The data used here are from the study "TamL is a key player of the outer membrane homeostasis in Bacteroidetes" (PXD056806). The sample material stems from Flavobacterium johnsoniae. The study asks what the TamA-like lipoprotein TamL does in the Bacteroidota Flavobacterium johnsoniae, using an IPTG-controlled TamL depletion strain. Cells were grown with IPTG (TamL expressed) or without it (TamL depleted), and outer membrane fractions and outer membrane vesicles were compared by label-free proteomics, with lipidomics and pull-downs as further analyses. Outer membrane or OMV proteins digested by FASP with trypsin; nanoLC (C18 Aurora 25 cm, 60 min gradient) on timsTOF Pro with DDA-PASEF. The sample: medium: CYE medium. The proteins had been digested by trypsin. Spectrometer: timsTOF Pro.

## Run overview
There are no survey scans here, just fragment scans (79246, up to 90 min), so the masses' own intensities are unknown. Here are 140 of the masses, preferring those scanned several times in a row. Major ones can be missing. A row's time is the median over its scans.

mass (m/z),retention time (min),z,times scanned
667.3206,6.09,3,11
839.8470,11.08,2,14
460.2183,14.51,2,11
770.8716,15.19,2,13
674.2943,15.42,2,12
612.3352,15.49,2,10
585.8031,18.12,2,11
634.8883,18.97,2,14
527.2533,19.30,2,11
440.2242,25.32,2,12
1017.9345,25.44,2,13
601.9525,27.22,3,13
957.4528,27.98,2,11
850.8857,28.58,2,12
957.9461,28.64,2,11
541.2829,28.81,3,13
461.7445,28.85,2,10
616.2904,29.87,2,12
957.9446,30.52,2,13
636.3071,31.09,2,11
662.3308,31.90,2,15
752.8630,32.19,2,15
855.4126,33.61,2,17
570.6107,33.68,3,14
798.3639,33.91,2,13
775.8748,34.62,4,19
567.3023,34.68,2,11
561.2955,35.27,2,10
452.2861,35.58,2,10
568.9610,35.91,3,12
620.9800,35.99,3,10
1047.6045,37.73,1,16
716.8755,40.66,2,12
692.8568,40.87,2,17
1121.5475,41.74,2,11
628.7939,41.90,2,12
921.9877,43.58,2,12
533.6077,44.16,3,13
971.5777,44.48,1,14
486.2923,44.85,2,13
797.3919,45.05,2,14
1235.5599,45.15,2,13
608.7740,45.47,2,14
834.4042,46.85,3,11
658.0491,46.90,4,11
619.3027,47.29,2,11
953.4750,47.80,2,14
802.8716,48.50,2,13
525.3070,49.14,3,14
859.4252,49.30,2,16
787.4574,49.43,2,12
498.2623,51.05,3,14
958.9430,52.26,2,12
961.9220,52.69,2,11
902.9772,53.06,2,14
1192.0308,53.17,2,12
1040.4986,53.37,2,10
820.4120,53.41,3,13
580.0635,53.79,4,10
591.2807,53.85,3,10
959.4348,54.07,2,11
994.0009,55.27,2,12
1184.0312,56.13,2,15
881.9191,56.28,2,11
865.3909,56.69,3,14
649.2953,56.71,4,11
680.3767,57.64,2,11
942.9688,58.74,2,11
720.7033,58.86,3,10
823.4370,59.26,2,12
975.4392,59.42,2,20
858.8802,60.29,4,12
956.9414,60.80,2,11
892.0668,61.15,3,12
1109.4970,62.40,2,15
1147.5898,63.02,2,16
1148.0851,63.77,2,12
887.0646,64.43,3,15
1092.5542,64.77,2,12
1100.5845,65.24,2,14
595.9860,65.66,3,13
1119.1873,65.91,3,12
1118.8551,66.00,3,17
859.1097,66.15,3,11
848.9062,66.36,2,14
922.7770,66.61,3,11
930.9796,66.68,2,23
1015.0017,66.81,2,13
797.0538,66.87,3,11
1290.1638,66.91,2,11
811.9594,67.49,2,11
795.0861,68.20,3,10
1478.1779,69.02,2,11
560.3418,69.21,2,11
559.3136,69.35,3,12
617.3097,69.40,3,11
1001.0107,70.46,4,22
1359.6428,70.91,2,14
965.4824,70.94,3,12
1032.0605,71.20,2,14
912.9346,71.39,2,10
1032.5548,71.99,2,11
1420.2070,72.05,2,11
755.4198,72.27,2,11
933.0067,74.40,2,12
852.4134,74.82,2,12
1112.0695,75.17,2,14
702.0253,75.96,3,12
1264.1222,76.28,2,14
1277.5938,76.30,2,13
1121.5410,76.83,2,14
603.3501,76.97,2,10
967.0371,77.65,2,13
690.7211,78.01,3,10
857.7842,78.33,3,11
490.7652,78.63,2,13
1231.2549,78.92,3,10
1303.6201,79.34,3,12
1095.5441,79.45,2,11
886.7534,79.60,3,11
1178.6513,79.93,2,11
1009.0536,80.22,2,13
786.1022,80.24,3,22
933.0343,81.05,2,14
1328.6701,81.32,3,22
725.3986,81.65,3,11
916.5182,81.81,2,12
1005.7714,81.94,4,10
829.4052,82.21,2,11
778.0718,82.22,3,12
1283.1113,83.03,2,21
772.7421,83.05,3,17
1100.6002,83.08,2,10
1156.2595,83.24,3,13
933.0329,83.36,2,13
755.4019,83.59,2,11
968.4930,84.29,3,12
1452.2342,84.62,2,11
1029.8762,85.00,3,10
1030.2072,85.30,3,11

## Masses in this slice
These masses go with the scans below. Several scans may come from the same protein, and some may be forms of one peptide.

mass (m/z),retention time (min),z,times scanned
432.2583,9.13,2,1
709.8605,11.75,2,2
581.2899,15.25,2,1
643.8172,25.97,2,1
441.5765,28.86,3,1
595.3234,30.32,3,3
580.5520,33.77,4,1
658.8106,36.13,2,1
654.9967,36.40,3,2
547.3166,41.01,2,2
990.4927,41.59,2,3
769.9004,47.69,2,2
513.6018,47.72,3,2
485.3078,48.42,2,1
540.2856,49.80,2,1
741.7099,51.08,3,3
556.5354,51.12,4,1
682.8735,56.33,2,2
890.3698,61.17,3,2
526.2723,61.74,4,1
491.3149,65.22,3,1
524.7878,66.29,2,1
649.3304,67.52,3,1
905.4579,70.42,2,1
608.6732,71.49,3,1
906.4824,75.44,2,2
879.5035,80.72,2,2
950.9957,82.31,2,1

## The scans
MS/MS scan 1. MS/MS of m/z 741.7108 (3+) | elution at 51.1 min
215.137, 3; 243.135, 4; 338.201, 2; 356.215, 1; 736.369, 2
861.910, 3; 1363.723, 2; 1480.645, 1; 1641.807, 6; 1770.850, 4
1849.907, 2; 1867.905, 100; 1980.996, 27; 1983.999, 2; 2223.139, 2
Peak identities:
1363.72 → y11
1641.81 → y13
1770.85 → y14
1867.91 → y15
1981.00 → y16
243.14 → b2
356.22 → b3
1849.91 → y15-H2O
338.20 → b3-H2O
215.14 → a2
Peptide call: EILPEYDEERVYPSDIKK
ID confidence: 0.90
Not ruled out: none

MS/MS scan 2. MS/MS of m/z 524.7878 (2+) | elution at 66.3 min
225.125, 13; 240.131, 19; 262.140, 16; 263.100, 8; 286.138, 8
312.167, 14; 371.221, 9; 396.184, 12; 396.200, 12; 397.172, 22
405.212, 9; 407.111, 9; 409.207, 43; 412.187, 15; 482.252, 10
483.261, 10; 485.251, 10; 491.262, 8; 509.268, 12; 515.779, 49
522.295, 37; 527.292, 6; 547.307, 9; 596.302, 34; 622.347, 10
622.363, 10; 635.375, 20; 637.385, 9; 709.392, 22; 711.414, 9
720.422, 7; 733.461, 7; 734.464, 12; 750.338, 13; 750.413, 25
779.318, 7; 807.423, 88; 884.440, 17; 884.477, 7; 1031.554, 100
Peak identities:
262.14 → y2
409.21 → y3
522.30 → y4
635.38 → y5
750.41 → y6
807.42 → y7
527.29 → b5
225.13 → b2-NH3
396.18 → b4-H2O
397.17 → b4-NH3
509.27 → b5-H2O
622.36 → b6-H2O
884.44 → b8-H2O
515.78 → precursor-H2O++
286.14 → internal LGD
Peptide call: QLGDILFDK
ID confidence: 0.99
Not ruled out: none

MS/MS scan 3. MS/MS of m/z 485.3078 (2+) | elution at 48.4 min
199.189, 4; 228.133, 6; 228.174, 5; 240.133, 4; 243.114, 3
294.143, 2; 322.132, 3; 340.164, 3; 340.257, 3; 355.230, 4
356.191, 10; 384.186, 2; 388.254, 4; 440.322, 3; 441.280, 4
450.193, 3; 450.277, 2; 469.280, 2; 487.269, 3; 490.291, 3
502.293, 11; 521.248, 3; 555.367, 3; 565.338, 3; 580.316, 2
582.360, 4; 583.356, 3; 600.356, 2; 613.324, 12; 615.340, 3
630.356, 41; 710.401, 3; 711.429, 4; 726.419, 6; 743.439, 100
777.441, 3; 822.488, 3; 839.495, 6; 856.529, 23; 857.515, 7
Peak identities:
388.25 → y3
502.29 → y4
630.36 → y5
743.44 → y6
856.53 → y7
340.26 → b3
582.36 → b5
613.32 → y5-NH3
726.42 → y6-NH3
839.50 → y7-NH3
565.34 → b5-NH3
228.13 → internal NL
355.23 → internal LLQ
356.19 → internal LQN
Peptide call: LLLQNLQK
ID confidence: 0.99
Not ruled out: none

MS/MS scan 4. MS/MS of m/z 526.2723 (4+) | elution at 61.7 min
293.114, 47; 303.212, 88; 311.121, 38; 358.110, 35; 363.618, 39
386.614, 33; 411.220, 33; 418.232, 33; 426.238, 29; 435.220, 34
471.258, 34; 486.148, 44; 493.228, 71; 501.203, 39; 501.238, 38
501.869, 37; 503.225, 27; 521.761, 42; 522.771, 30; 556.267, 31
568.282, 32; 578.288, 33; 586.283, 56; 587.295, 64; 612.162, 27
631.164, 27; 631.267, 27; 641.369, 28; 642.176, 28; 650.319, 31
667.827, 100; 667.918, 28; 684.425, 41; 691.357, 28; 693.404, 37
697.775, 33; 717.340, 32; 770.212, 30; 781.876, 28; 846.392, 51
Peak identities:
303.21 → y2
418.23 → y3
693.40 → y5
521.76 → y8++
586.28 → y9++
667.83 → y10++
717.34 → y11++
781.88 → y12++
846.39 → y13++
Peptide call: VVVIEEVYEGEYFKDKR
ID confidence: 0.90
Not ruled out: none

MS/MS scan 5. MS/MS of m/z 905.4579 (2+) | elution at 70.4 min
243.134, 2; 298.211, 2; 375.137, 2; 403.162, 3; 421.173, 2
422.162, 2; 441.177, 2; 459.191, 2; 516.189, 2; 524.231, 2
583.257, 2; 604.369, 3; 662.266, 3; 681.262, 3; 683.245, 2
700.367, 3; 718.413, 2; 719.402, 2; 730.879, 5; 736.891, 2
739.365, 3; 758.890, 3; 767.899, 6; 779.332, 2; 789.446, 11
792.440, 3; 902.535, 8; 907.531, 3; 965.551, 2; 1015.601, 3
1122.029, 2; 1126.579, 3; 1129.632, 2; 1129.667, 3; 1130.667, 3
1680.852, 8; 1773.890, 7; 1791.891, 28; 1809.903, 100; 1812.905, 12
Peak identities:
604.37 → y5
718.41 → y6
789.45 → y7
902.54 → y8
1015.60 → y9
1129.67 → y10
1680.85 → y15
421.17 → b4
681.26 → b6
758.89 → y14-NH3++
403.16 → b4-H2O
1809.90 → precursor
1130.67 → y10 13C
Peptide call: EFGSMENLLANTDKLK
ID confidence: 0.99
Not ruled out: none

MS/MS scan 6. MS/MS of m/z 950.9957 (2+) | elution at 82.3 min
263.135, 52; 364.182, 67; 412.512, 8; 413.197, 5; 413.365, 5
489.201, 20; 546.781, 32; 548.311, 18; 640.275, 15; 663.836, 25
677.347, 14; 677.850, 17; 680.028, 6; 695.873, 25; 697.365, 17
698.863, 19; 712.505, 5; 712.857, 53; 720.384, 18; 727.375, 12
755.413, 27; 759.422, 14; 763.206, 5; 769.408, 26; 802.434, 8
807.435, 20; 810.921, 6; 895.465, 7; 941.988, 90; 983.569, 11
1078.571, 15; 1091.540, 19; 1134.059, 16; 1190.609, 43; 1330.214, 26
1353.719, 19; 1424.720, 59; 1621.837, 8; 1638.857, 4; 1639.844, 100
Peak identities: none made
Peptide call: no confident match

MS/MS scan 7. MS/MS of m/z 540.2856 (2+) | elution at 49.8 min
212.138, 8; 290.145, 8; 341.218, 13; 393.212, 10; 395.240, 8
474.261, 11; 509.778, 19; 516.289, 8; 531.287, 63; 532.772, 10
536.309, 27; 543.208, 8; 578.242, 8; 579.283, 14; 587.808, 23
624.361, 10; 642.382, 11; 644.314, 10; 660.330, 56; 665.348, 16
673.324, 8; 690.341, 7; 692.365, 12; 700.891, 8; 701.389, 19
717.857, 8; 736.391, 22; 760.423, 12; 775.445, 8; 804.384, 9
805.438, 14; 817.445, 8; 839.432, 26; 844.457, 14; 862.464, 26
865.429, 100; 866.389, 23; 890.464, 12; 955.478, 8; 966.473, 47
Peak identities:
536.31 → y4
665.35 → y5
736.39 → y6
865.43 → y7
966.47 → y8
531.29 → precursor-H2O++
Peptide call: LTEAEEFLK
ID confidence: 0.99
Not ruled out: none

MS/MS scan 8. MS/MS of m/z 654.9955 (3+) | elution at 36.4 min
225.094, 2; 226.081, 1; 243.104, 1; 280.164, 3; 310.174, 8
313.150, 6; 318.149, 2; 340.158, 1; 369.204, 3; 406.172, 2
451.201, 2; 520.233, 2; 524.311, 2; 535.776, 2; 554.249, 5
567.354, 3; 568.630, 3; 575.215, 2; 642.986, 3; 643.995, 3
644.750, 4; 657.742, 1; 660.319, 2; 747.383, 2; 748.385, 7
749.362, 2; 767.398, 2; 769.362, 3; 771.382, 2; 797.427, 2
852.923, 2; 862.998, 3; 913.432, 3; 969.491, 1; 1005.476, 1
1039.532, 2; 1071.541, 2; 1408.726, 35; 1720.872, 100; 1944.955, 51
Peak identities:
310.17 → y2
554.25 → y4
769.36 → y6
969.49 → y8
535.78 → y9++
1408.73 → y12
748.39 → y13++
1720.87 → y15
243.10 → b2
340.16 → b3
225.09 → b2-H2O
226.08 → b2-NH3
451.20 → b4-NH3
747.38 → b7-H2O
313.15 → internal PQS
Peptide call: QNPQSPIQTSLSKEDYK
ID confidence: 0.99
Not ruled out: none

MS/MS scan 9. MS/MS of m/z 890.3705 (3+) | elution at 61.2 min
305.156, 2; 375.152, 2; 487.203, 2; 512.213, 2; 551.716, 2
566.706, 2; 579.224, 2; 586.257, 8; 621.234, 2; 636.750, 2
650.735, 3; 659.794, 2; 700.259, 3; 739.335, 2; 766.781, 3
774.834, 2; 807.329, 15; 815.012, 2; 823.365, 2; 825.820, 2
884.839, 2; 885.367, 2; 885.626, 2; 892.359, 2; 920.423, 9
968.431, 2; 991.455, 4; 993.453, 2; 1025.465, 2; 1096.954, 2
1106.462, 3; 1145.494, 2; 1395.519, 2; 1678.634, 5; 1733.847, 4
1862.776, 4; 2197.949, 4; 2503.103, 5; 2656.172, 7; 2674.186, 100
Peak identities:
579.22 → y4
920.42 → y7
991.46 → y8
807.33 → b7
1678.63 → b14
1862.78 → b16
1096.95 → y18-H2O++
621.23 → b10-H2O++
700.26 → b12-H2O++
Peptide call: DKNTTC(cam)SC(cam)YESANFAIDLC(cam)DER
ID confidence: 0.60
Not ruled out: none

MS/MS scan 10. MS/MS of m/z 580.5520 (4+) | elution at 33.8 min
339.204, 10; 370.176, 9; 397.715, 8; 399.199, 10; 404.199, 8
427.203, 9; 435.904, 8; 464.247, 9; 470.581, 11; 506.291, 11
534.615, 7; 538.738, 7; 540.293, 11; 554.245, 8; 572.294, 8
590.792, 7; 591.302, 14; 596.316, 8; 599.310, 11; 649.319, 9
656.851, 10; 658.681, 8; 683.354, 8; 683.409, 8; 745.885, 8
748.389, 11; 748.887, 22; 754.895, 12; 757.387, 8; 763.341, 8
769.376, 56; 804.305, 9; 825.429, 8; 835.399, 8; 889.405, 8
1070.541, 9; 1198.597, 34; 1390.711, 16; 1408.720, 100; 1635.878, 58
Compared with scan 8, this peptide measures about 356.21 Da heavier. Recurring here: scan 8's y4, y6, y12 and y13++. Moved by the same mass: scan 8's b2 to 599.31 (b5 here).
Peak identities:
554.25 → y4
769.38 → y6
1070.54 → y9
1198.60 → y10
1408.72 → y12
748.39 → y13++
599.31 → b5
590.79 → y10-H2O++
1390.71 → y12-H2O
339.20 → b3-H2O
404.20 → b7-NH3++
Peptide call: IDKQNPQSPIQTSLSKEDYK
ID confidence: 0.90
Not ruled out: none

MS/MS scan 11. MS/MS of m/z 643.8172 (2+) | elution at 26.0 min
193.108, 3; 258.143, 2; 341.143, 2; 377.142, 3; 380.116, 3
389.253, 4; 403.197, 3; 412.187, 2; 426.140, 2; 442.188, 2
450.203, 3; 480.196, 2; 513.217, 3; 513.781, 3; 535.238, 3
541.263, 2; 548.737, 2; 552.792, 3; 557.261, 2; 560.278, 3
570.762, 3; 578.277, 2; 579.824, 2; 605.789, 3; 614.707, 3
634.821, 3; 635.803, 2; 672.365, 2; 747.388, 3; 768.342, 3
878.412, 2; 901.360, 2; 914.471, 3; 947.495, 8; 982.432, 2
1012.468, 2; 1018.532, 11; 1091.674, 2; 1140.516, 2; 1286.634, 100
Peak identities:
747.39 → y7
947.50 → y9
1018.53 → y10
768.34 → b8
450.20 → b9++
1012.47 → b10
1140.52 → b11
570.76 → b11++
258.14 → y2-NH3
634.82 → precursor-H2O++
1286.63 → precursor
Peptide call: HMATVGGNMLQK
ID confidence: 0.99
Not ruled out: none

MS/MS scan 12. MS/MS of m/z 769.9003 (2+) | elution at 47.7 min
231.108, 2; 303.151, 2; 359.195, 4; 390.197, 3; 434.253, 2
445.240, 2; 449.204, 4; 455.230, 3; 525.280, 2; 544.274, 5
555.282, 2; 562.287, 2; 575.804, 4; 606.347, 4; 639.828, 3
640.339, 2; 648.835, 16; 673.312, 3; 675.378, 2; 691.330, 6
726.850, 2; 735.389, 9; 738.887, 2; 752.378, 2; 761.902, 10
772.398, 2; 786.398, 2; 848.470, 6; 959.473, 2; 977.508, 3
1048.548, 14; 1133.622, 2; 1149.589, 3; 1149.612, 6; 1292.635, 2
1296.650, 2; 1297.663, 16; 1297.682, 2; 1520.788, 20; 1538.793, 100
Peak identities:
606.35 → y5
735.39 → y6
848.47 → y7
977.51 → y8
1048.55 → y9
1149.59 → y10
1296.65 → y11
648.84 → y11++
390.20 → b3
562.29 → b5
691.33 → b6
359.20 → y3-H2O
639.83 → y11-H2O++
544.27 → b5-H2O
673.31 → b6-H2O
786.40 → b7-H2O
1538.79 → precursor
449.20 → internal FTAE
Peptide call: EIFTAELEKTETK
ID confidence: 0.99
Not ruled out: none

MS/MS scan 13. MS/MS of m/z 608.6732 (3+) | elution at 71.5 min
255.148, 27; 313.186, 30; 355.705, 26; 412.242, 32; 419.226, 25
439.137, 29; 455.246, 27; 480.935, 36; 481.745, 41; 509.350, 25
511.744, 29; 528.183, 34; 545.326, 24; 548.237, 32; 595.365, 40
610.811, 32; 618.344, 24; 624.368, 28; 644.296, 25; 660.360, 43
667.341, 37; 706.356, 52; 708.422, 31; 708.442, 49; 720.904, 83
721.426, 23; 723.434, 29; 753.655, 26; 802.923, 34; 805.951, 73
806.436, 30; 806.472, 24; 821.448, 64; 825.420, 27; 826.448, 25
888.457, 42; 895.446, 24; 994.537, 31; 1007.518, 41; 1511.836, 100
Peak identities:
545.33 → y5
660.36 → y6
888.46 → y8
720.90 → y13++
1511.84 → y14
805.95 → y15++
313.19 → b3
Peptide call: NVVAPDKLVDIN(deam)GLDLK
ID confidence: 0.90
Not ruled out: none

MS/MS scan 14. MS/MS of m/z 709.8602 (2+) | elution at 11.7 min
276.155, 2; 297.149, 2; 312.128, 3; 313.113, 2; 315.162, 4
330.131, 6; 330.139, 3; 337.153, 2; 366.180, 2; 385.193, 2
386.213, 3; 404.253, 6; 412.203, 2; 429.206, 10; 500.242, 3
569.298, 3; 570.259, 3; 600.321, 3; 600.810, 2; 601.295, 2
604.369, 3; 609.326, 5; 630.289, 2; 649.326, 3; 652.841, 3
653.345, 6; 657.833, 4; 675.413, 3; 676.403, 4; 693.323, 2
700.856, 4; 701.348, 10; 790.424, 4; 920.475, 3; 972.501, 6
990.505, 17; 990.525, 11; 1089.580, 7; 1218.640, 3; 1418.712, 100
Peak identities:
276.16 → y2
404.25 → y3
604.37 → y5
675.41 → y6
790.42 → y7
990.51 → y9
1089.58 → y10
609.33 → y11++
652.84 → y12++
330.14 → b3
429.21 → b4
500.24 → b5
972.50 → y9-H2O
600.32 → y11-H2O++
600.81 → y11-NH3++
312.13 → b3-H2O
313.11 → b3-NH3
700.86 → precursor-H2O++
701.35 → precursor-NH3++
1418.71 → precursor
Peptide call: NSQVAEDASIKEK
ID confidence: 0.99
Not ruled out: none

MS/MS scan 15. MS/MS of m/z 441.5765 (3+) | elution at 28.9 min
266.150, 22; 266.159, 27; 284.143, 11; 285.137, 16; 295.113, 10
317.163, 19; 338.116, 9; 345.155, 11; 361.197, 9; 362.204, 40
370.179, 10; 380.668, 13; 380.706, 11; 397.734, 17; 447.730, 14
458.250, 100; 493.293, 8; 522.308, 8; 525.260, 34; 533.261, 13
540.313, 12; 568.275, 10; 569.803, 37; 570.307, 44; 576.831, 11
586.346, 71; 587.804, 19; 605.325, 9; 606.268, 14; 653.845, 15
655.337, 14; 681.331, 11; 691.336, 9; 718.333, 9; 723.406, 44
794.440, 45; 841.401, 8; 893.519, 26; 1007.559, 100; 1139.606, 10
Peak identities:
361.20 → y2
458.25 → y3
586.35 → y4
723.41 → y5
362.20 → y5++
794.44 → y6
893.52 → y7
1007.56 → y9
569.80 → y10++
605.33 → y11++
570.31 → y10++ 13C
Peptide call: LAMGGVAHKPWR
ID confidence: 0.99
Not ruled out: none

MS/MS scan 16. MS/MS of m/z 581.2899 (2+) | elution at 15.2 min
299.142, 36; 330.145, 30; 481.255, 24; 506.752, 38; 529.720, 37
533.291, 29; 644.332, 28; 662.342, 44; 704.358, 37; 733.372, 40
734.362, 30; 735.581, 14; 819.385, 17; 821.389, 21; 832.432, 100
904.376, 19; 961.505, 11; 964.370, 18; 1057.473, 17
Compared with scan 14, this peptide measures about 257.14 Da lighter. The peaks in common include scan 14's b3. Moved by the same mass: that scan's y7 to 533.29 (y5 here), y9 to 733.37 (y7 here), y10 to 832.43 (y8 here).
Peak identities:
533.29 → y5
662.34 → y6
733.37 → y7
832.43 → y8
330.15 → b3
644.33 → y6-H2O
Peptide call: NSQVAEDASIK
ID confidence: 0.90
Not ruled out: none

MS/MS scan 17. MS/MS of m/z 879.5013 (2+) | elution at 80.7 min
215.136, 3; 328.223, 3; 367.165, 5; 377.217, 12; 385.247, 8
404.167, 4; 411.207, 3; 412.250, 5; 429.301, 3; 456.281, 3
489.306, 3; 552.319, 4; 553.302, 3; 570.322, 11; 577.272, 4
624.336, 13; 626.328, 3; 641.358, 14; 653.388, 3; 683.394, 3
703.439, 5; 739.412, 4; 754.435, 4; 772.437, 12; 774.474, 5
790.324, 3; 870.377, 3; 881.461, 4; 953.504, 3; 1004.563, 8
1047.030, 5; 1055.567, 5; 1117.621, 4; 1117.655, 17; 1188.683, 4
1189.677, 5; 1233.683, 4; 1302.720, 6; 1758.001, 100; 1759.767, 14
Peak identities:
489.31 → y5
703.44 → y7
774.47 → y8
1004.56 → y10
1117.66 → y11
1188.68 → y12
1302.72 → y13
772.44 → y16++
215.14 → b2
328.22 → b3
385.25 → b4
456.28 → b5
570.32 → b6
641.36 → b7
754.44 → b8
1055.57 → b11
552.32 → b6-H2O
553.30 → b6-NH3
624.34 → b7-NH3
1758.00 → precursor
1189.68 → y12 13C
Peptide call: ITLGANAITEALTIAASK
ID confidence: 0.70
Not ruled out: LTLGANAITEALTIAASK - 0.25

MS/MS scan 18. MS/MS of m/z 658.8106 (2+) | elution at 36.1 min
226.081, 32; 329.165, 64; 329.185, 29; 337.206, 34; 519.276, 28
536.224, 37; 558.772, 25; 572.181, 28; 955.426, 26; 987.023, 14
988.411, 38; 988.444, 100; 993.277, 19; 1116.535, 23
Peak identities:
988.44 → y8
1116.54 → y9
558.77 → y9++
329.19 → b3
Peptide call: EAKEFFAEMSK
ID confidence: 0.60
Not ruled out: none

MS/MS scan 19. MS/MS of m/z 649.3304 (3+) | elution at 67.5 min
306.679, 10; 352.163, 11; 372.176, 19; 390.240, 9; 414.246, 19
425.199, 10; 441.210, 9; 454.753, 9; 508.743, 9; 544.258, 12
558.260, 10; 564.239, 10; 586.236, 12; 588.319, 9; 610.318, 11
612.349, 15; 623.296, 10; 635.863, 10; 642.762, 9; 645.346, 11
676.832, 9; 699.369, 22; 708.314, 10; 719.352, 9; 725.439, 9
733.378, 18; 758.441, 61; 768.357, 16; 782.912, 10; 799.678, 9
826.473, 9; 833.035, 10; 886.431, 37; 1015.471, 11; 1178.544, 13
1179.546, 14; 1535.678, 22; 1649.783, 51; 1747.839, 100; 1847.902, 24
Peak identities:
390.24 → y3
886.43 → y7
1015.47 → y8
1178.54 → y9
1535.68 → y12
768.36 → y12++
1747.84 → y14
372.18 → internal IEE
1179.55 → y9 13C
Peptide call: VVVIEEVYEGEYFKDK
ID confidence: 0.90
Not ruled out: none

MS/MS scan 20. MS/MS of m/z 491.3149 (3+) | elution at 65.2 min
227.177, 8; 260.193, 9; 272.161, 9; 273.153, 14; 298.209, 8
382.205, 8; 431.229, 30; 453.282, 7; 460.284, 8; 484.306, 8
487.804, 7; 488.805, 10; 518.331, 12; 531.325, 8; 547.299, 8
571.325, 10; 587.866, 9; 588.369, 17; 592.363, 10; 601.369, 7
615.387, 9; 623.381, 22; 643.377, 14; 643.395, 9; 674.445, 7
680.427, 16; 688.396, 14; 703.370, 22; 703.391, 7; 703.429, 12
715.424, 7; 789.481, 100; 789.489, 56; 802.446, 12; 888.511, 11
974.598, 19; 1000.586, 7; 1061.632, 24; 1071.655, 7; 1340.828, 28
Peak identities:
260.19 → y2
789.49 → y7
974.60 → y9
487.80 → y9++
1061.63 → y10
531.33 → y10++
587.87 → y11++
623.38 → y12++
227.18 → b2
298.21 → b3
1340.83 → y13-H2O
272.16 → internal AIS
273.15 → internal SGK
431.23 → internal PGLY
643.38 → internal PGLYVL
Peptide call: ILAISGKPGLYVLK
ID confidence: 0.90
Not ruled out: none

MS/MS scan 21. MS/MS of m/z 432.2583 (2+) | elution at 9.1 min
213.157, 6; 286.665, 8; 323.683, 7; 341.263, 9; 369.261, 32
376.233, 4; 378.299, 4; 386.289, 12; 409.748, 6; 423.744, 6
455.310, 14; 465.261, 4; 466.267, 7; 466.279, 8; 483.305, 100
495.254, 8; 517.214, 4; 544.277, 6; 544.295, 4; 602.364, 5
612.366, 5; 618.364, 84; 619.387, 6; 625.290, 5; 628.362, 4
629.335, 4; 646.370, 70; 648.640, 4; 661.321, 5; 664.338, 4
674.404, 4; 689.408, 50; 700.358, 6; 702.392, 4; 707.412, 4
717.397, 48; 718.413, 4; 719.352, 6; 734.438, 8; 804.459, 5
Peak identities:
495.25 → y4
707.41 → y6
369.26 → b3
483.31 → b4
646.37 → b5
323.68 → b5++
717.40 → b6
466.28 → b4-NH3
628.36 → b5-H2O
629.34 → b5-NH3
341.26 → a3
455.31 → a4
689.41 → a6
423.74 → precursor-NH3++
Peptide call: RIVNYAK
ID confidence: 0.65
Not ruled out: none

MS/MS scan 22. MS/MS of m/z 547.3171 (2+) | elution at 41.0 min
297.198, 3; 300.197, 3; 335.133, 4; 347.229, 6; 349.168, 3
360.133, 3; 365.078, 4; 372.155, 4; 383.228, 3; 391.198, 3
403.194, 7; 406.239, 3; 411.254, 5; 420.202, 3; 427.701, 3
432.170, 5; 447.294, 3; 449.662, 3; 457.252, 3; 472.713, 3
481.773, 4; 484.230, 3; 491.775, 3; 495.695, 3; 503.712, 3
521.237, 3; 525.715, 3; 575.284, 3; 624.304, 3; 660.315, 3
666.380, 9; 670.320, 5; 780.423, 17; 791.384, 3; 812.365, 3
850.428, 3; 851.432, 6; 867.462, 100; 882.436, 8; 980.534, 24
Peak identities:
347.23 → y3
666.38 → y6
780.42 → y7
867.46 → y8
980.53 → y9
850.43 → y8-NH3
481.77 → y9-H2O++
335.13 → internal NYG
Peptide call: ILSNYGVTVK
ID confidence: 0.99
Not ruled out: none

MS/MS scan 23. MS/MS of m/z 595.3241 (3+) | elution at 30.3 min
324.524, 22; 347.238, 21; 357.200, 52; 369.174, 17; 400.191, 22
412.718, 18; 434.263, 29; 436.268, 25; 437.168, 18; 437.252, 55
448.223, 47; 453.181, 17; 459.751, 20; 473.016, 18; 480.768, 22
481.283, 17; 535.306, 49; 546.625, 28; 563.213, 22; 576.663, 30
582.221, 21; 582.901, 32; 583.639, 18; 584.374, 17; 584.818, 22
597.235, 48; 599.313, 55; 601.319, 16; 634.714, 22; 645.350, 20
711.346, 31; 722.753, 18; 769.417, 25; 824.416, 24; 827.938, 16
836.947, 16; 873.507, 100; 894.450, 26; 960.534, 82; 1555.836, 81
Compared with scan 10, the neutral mass is about 535.23 Da lighter. Shared peaks include that scan's b5. Moved by the same mass, divided by the ion's charge: scan 10's y9 to 535.31 (y5 here), y12 to 873.51 (y8 here), y13++ to 480.77 (y9++ here).
Peak identities:
434.26 → y4
535.31 → y5
873.51 → y8
437.25 → y8++
960.53 → y9
480.77 → y9++
1555.84 → y14
599.31 → b5
824.42 → b7
412.72 → b7++
645.35 → y6-H2O
584.82 → y11-NH3++
769.42 → y14-H2O++
Peptide call: IDKQNPQSPIQTSLSK
ID confidence: 0.90
Not ruled out: none

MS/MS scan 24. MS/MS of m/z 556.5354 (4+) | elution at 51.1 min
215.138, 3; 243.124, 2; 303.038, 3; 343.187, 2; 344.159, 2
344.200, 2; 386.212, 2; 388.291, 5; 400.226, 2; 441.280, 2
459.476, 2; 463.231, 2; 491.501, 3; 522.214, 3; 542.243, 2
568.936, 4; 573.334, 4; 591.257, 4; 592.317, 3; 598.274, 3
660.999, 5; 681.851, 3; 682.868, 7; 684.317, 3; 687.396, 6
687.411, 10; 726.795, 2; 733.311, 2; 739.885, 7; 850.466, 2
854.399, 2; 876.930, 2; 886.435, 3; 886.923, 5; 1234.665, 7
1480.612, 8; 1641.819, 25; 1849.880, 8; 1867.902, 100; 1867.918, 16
Peak identities:
388.29 → y3
687.41 → y6
344.20 → y6++
850.47 → y7
1234.67 → y10
739.89 → y12++
1641.82 → y13
1867.90 → y15
661.00 → y16+++
573.33 → y5-NH3
876.93 → y14-H2O++
1849.88 → y15-H2O
215.14 → a2
Peptide call: EILPEYDEERVYPSDIKK
ID confidence: 0.90
Not ruled out: none

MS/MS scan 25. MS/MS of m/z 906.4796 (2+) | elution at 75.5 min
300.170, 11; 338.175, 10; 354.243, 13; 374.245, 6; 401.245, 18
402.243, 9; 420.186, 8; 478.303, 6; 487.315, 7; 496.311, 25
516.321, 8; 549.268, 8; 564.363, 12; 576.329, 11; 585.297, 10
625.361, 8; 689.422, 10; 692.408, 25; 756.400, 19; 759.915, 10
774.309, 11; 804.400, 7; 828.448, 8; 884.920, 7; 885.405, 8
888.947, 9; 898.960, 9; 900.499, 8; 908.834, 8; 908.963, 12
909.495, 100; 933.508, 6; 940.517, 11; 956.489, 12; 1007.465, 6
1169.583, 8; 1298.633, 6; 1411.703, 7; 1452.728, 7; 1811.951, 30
Peak identities:
338.18 → y2
692.41 → y6
940.52 → y8
1169.58 → y10
585.30 → y10++
1298.63 → y11
1411.70 → y12
401.25 → b4
496.31 → b5-H2O
625.36 → b6-H2O
1811.95 → precursor
Peptide call: TTVVIENDTFGAILYR
ID confidence: 0.90
Not ruled out: none

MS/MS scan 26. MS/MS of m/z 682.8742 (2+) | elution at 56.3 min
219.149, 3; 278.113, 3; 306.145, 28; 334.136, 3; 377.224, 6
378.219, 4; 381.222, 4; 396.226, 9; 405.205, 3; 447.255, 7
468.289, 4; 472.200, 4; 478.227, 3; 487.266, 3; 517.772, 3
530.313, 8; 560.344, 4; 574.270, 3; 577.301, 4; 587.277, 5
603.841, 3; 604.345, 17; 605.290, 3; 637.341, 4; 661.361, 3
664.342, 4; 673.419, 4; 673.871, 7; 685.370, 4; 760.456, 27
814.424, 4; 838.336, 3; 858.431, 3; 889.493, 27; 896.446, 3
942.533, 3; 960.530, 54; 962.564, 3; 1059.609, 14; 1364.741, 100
Peak identities:
447.26 → y4
560.34 → y5
673.42 → y6
760.46 → y7
889.49 → y8
960.53 → y9
1059.61 → y10
530.31 → y10++
603.84 → y11++
306.15 → b3
405.21 → b4
605.29 → b6
942.53 → y9-H2O
587.28 → b6-H2O
577.30 → a6
673.87 → precursor-H2O++
1364.74 → precursor
Peptide call: TGFVAESLLDGKK
ID confidence: 0.99
Not ruled out: none

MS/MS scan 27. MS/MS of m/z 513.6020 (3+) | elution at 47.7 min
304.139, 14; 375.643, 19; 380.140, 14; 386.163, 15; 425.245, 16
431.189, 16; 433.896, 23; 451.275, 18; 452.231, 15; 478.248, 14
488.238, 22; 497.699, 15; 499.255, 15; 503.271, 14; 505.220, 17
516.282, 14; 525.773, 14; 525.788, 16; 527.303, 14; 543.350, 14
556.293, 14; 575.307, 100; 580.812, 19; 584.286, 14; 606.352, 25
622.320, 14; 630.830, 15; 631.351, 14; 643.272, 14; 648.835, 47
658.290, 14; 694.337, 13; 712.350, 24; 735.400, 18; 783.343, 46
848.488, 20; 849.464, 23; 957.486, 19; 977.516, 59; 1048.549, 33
The same neutral mass as scan 12, at another charge and at about the same time. Shared peaks include scan 12's y5, y6, y7, y8, y9 and y11++.
Peak identities:
478.25 → y4
606.35 → y5
735.40 → y6
848.49 → y7
977.52 → y8
1048.55 → y9
575.31 → y10++
648.84 → y11++
488.24 → internal EKTE
Peptide call: EIFTAELEKTETK
ID confidence: 0.99
Not ruled out: none

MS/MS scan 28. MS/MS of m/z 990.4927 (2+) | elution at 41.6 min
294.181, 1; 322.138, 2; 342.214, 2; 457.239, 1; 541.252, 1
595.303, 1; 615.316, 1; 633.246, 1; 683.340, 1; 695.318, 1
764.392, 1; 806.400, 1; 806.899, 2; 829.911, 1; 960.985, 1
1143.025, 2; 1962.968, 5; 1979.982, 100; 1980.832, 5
Peak identities:
294.18 → y2
615.32 → y5
457.24 → b5
683.34 → b13++
1979.98 → precursor
Peptide call: GQAISHKEDNATLSAYFK
ID confidence: 0.60
Not ruled out: none

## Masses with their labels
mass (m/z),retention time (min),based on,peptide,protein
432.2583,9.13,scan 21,RIVNYAK (uncertain),"Phosphatidylserine decarboxylase (A0A1M7BAI2), if the peptide is right"
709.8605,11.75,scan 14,NSQVAEDASIKEK,"Molybdopterin dehydrogenase, FAD-binding (A5FC65)"
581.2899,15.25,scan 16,NSQVAEDASIK,"Molybdopterin dehydrogenase, FAD-binding (A5FC65)"
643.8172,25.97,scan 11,HMATVGGNMLQK,"Molybdopterin dehydrogenase, FAD-binding (A5FC65)"
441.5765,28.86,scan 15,LAMGGVAHKPWR,"Molybdopterin dehydrogenase, FAD-binding (A5FC65)"
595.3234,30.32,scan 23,IDKQNPQSPIQTSLSK,Pyrimidine operon attenuation protein / uracil phosphoribosyltransferase (A0A1M5KED1)
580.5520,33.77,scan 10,IDKQNPQSPIQTSLSKEDYK,Pyrimidine operon attenuation protein / uracil phosphoribosyltransferase (A0A1M5KED1)
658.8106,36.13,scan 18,EAKEFFAEMSK (uncertain),"Endoglucanase (A0A1M5JH17), if the peptide is right"
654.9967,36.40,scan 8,QNPQSPIQTSLSKEDYK,Pyrimidine operon attenuation protein / uracil phosphoribosyltransferase (A0A1M5KED1)
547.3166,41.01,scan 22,ILSNYGVTVK,polA
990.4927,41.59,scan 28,GQAISHKEDNATLSAYFK (uncertain),"Uncharacterized protein (A5FGV6), if the peptide is right"
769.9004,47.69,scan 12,EIFTAELEKTETK,polA
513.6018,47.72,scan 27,EIFTAELEKTETK,polA
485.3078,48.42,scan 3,LLLQNLQK,polA
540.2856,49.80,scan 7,LTEAEEFLK,"Molybdopterin dehydrogenase, FAD-binding (A5FC65)"
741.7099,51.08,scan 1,EILPEYDEERVYPSDIKK,Uncharacterized protein (A5FGV6)
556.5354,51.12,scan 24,EILPEYDEERVYPSDIKK,Uncharacterized protein (A5FGV6)
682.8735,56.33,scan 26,TGFVAESLLDGKK,Uncharacterized protein (A5FGV6)
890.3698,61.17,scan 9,DKNTTC(cam)SC(cam)YESANFAIDLC(cam)DER (uncertain),"Uncharacterized protein (A0A1M5JNG4), if the peptide is right"
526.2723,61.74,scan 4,VVVIEEVYEGEYFKDKR,Phosphatidylserine decarboxylase (A0A1M7BAI2)
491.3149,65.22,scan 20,ILAISGKPGLYVLK,Uncharacterized protein (A5FGV6)
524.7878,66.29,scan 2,QLGDILFDK,polA
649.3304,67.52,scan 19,VVVIEEVYEGEYFKDK,Phosphatidylserine decarboxylase (A0A1M7BAI2)
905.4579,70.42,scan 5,EFGSMENLLANTDKLK,polA
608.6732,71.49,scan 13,NVVAPDKLVDIN(deam)GLDLK,"Molybdopterin dehydrogenase, FAD-binding (A5FC65)"
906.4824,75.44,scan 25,TTVVIENDTFGAILYR,Phosphatidylserine decarboxylase (A0A1M7BAI2)
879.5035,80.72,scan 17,ITLGANAITEALTIAASK (I or L uncertain),"Molybdopterin dehydrogenase, FAD-binding (A5FC65)"
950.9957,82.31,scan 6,unassigned,-

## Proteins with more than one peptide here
- Scans 1, 20, 24 and 26: 3 peptides of Uncharacterized protein (Fjoh_2533, A5FGV6). These scans cover residues 6-19, 24-36 and 94-111 of its 161 residues. Scan 28 may belong here too.
- Scans 2, 3, 5, 12, 22 and 27: 5 peptides of DNA polymerase I (polA, A5FJH6). These scans cover residues 212-227, 366-373, 446-455, 529-541 and 603-611 of its 949 residues.
- Scans 4, 19 and 25: 3 peptides of Phosphatidylserine decarboxylase (SAMN05444388_105344, A0A1M7BAI2). These scans cover residues 74-90 and 138-153 of its 217 residues. Scan 21 may belong here too.
- Scans 7, 11, 13, 14, 15, 16 and 17: 7 peptides of Molybdopterin dehydrogenase, FAD-binding (Fjoh_4201, A5FC65). These scans cover residues 41-57, 74-86, 104-115, 259-279 and 309-326 of its 326 residues.
- Scans 8, 10 and 23: 3 peptides of Pyrimidine operon attenuation protein / uracil phosphoribosyltransferase (SAMN05444388_10330, A0A1M5KED1). These scans cover residues 68-87 of its 166 residues.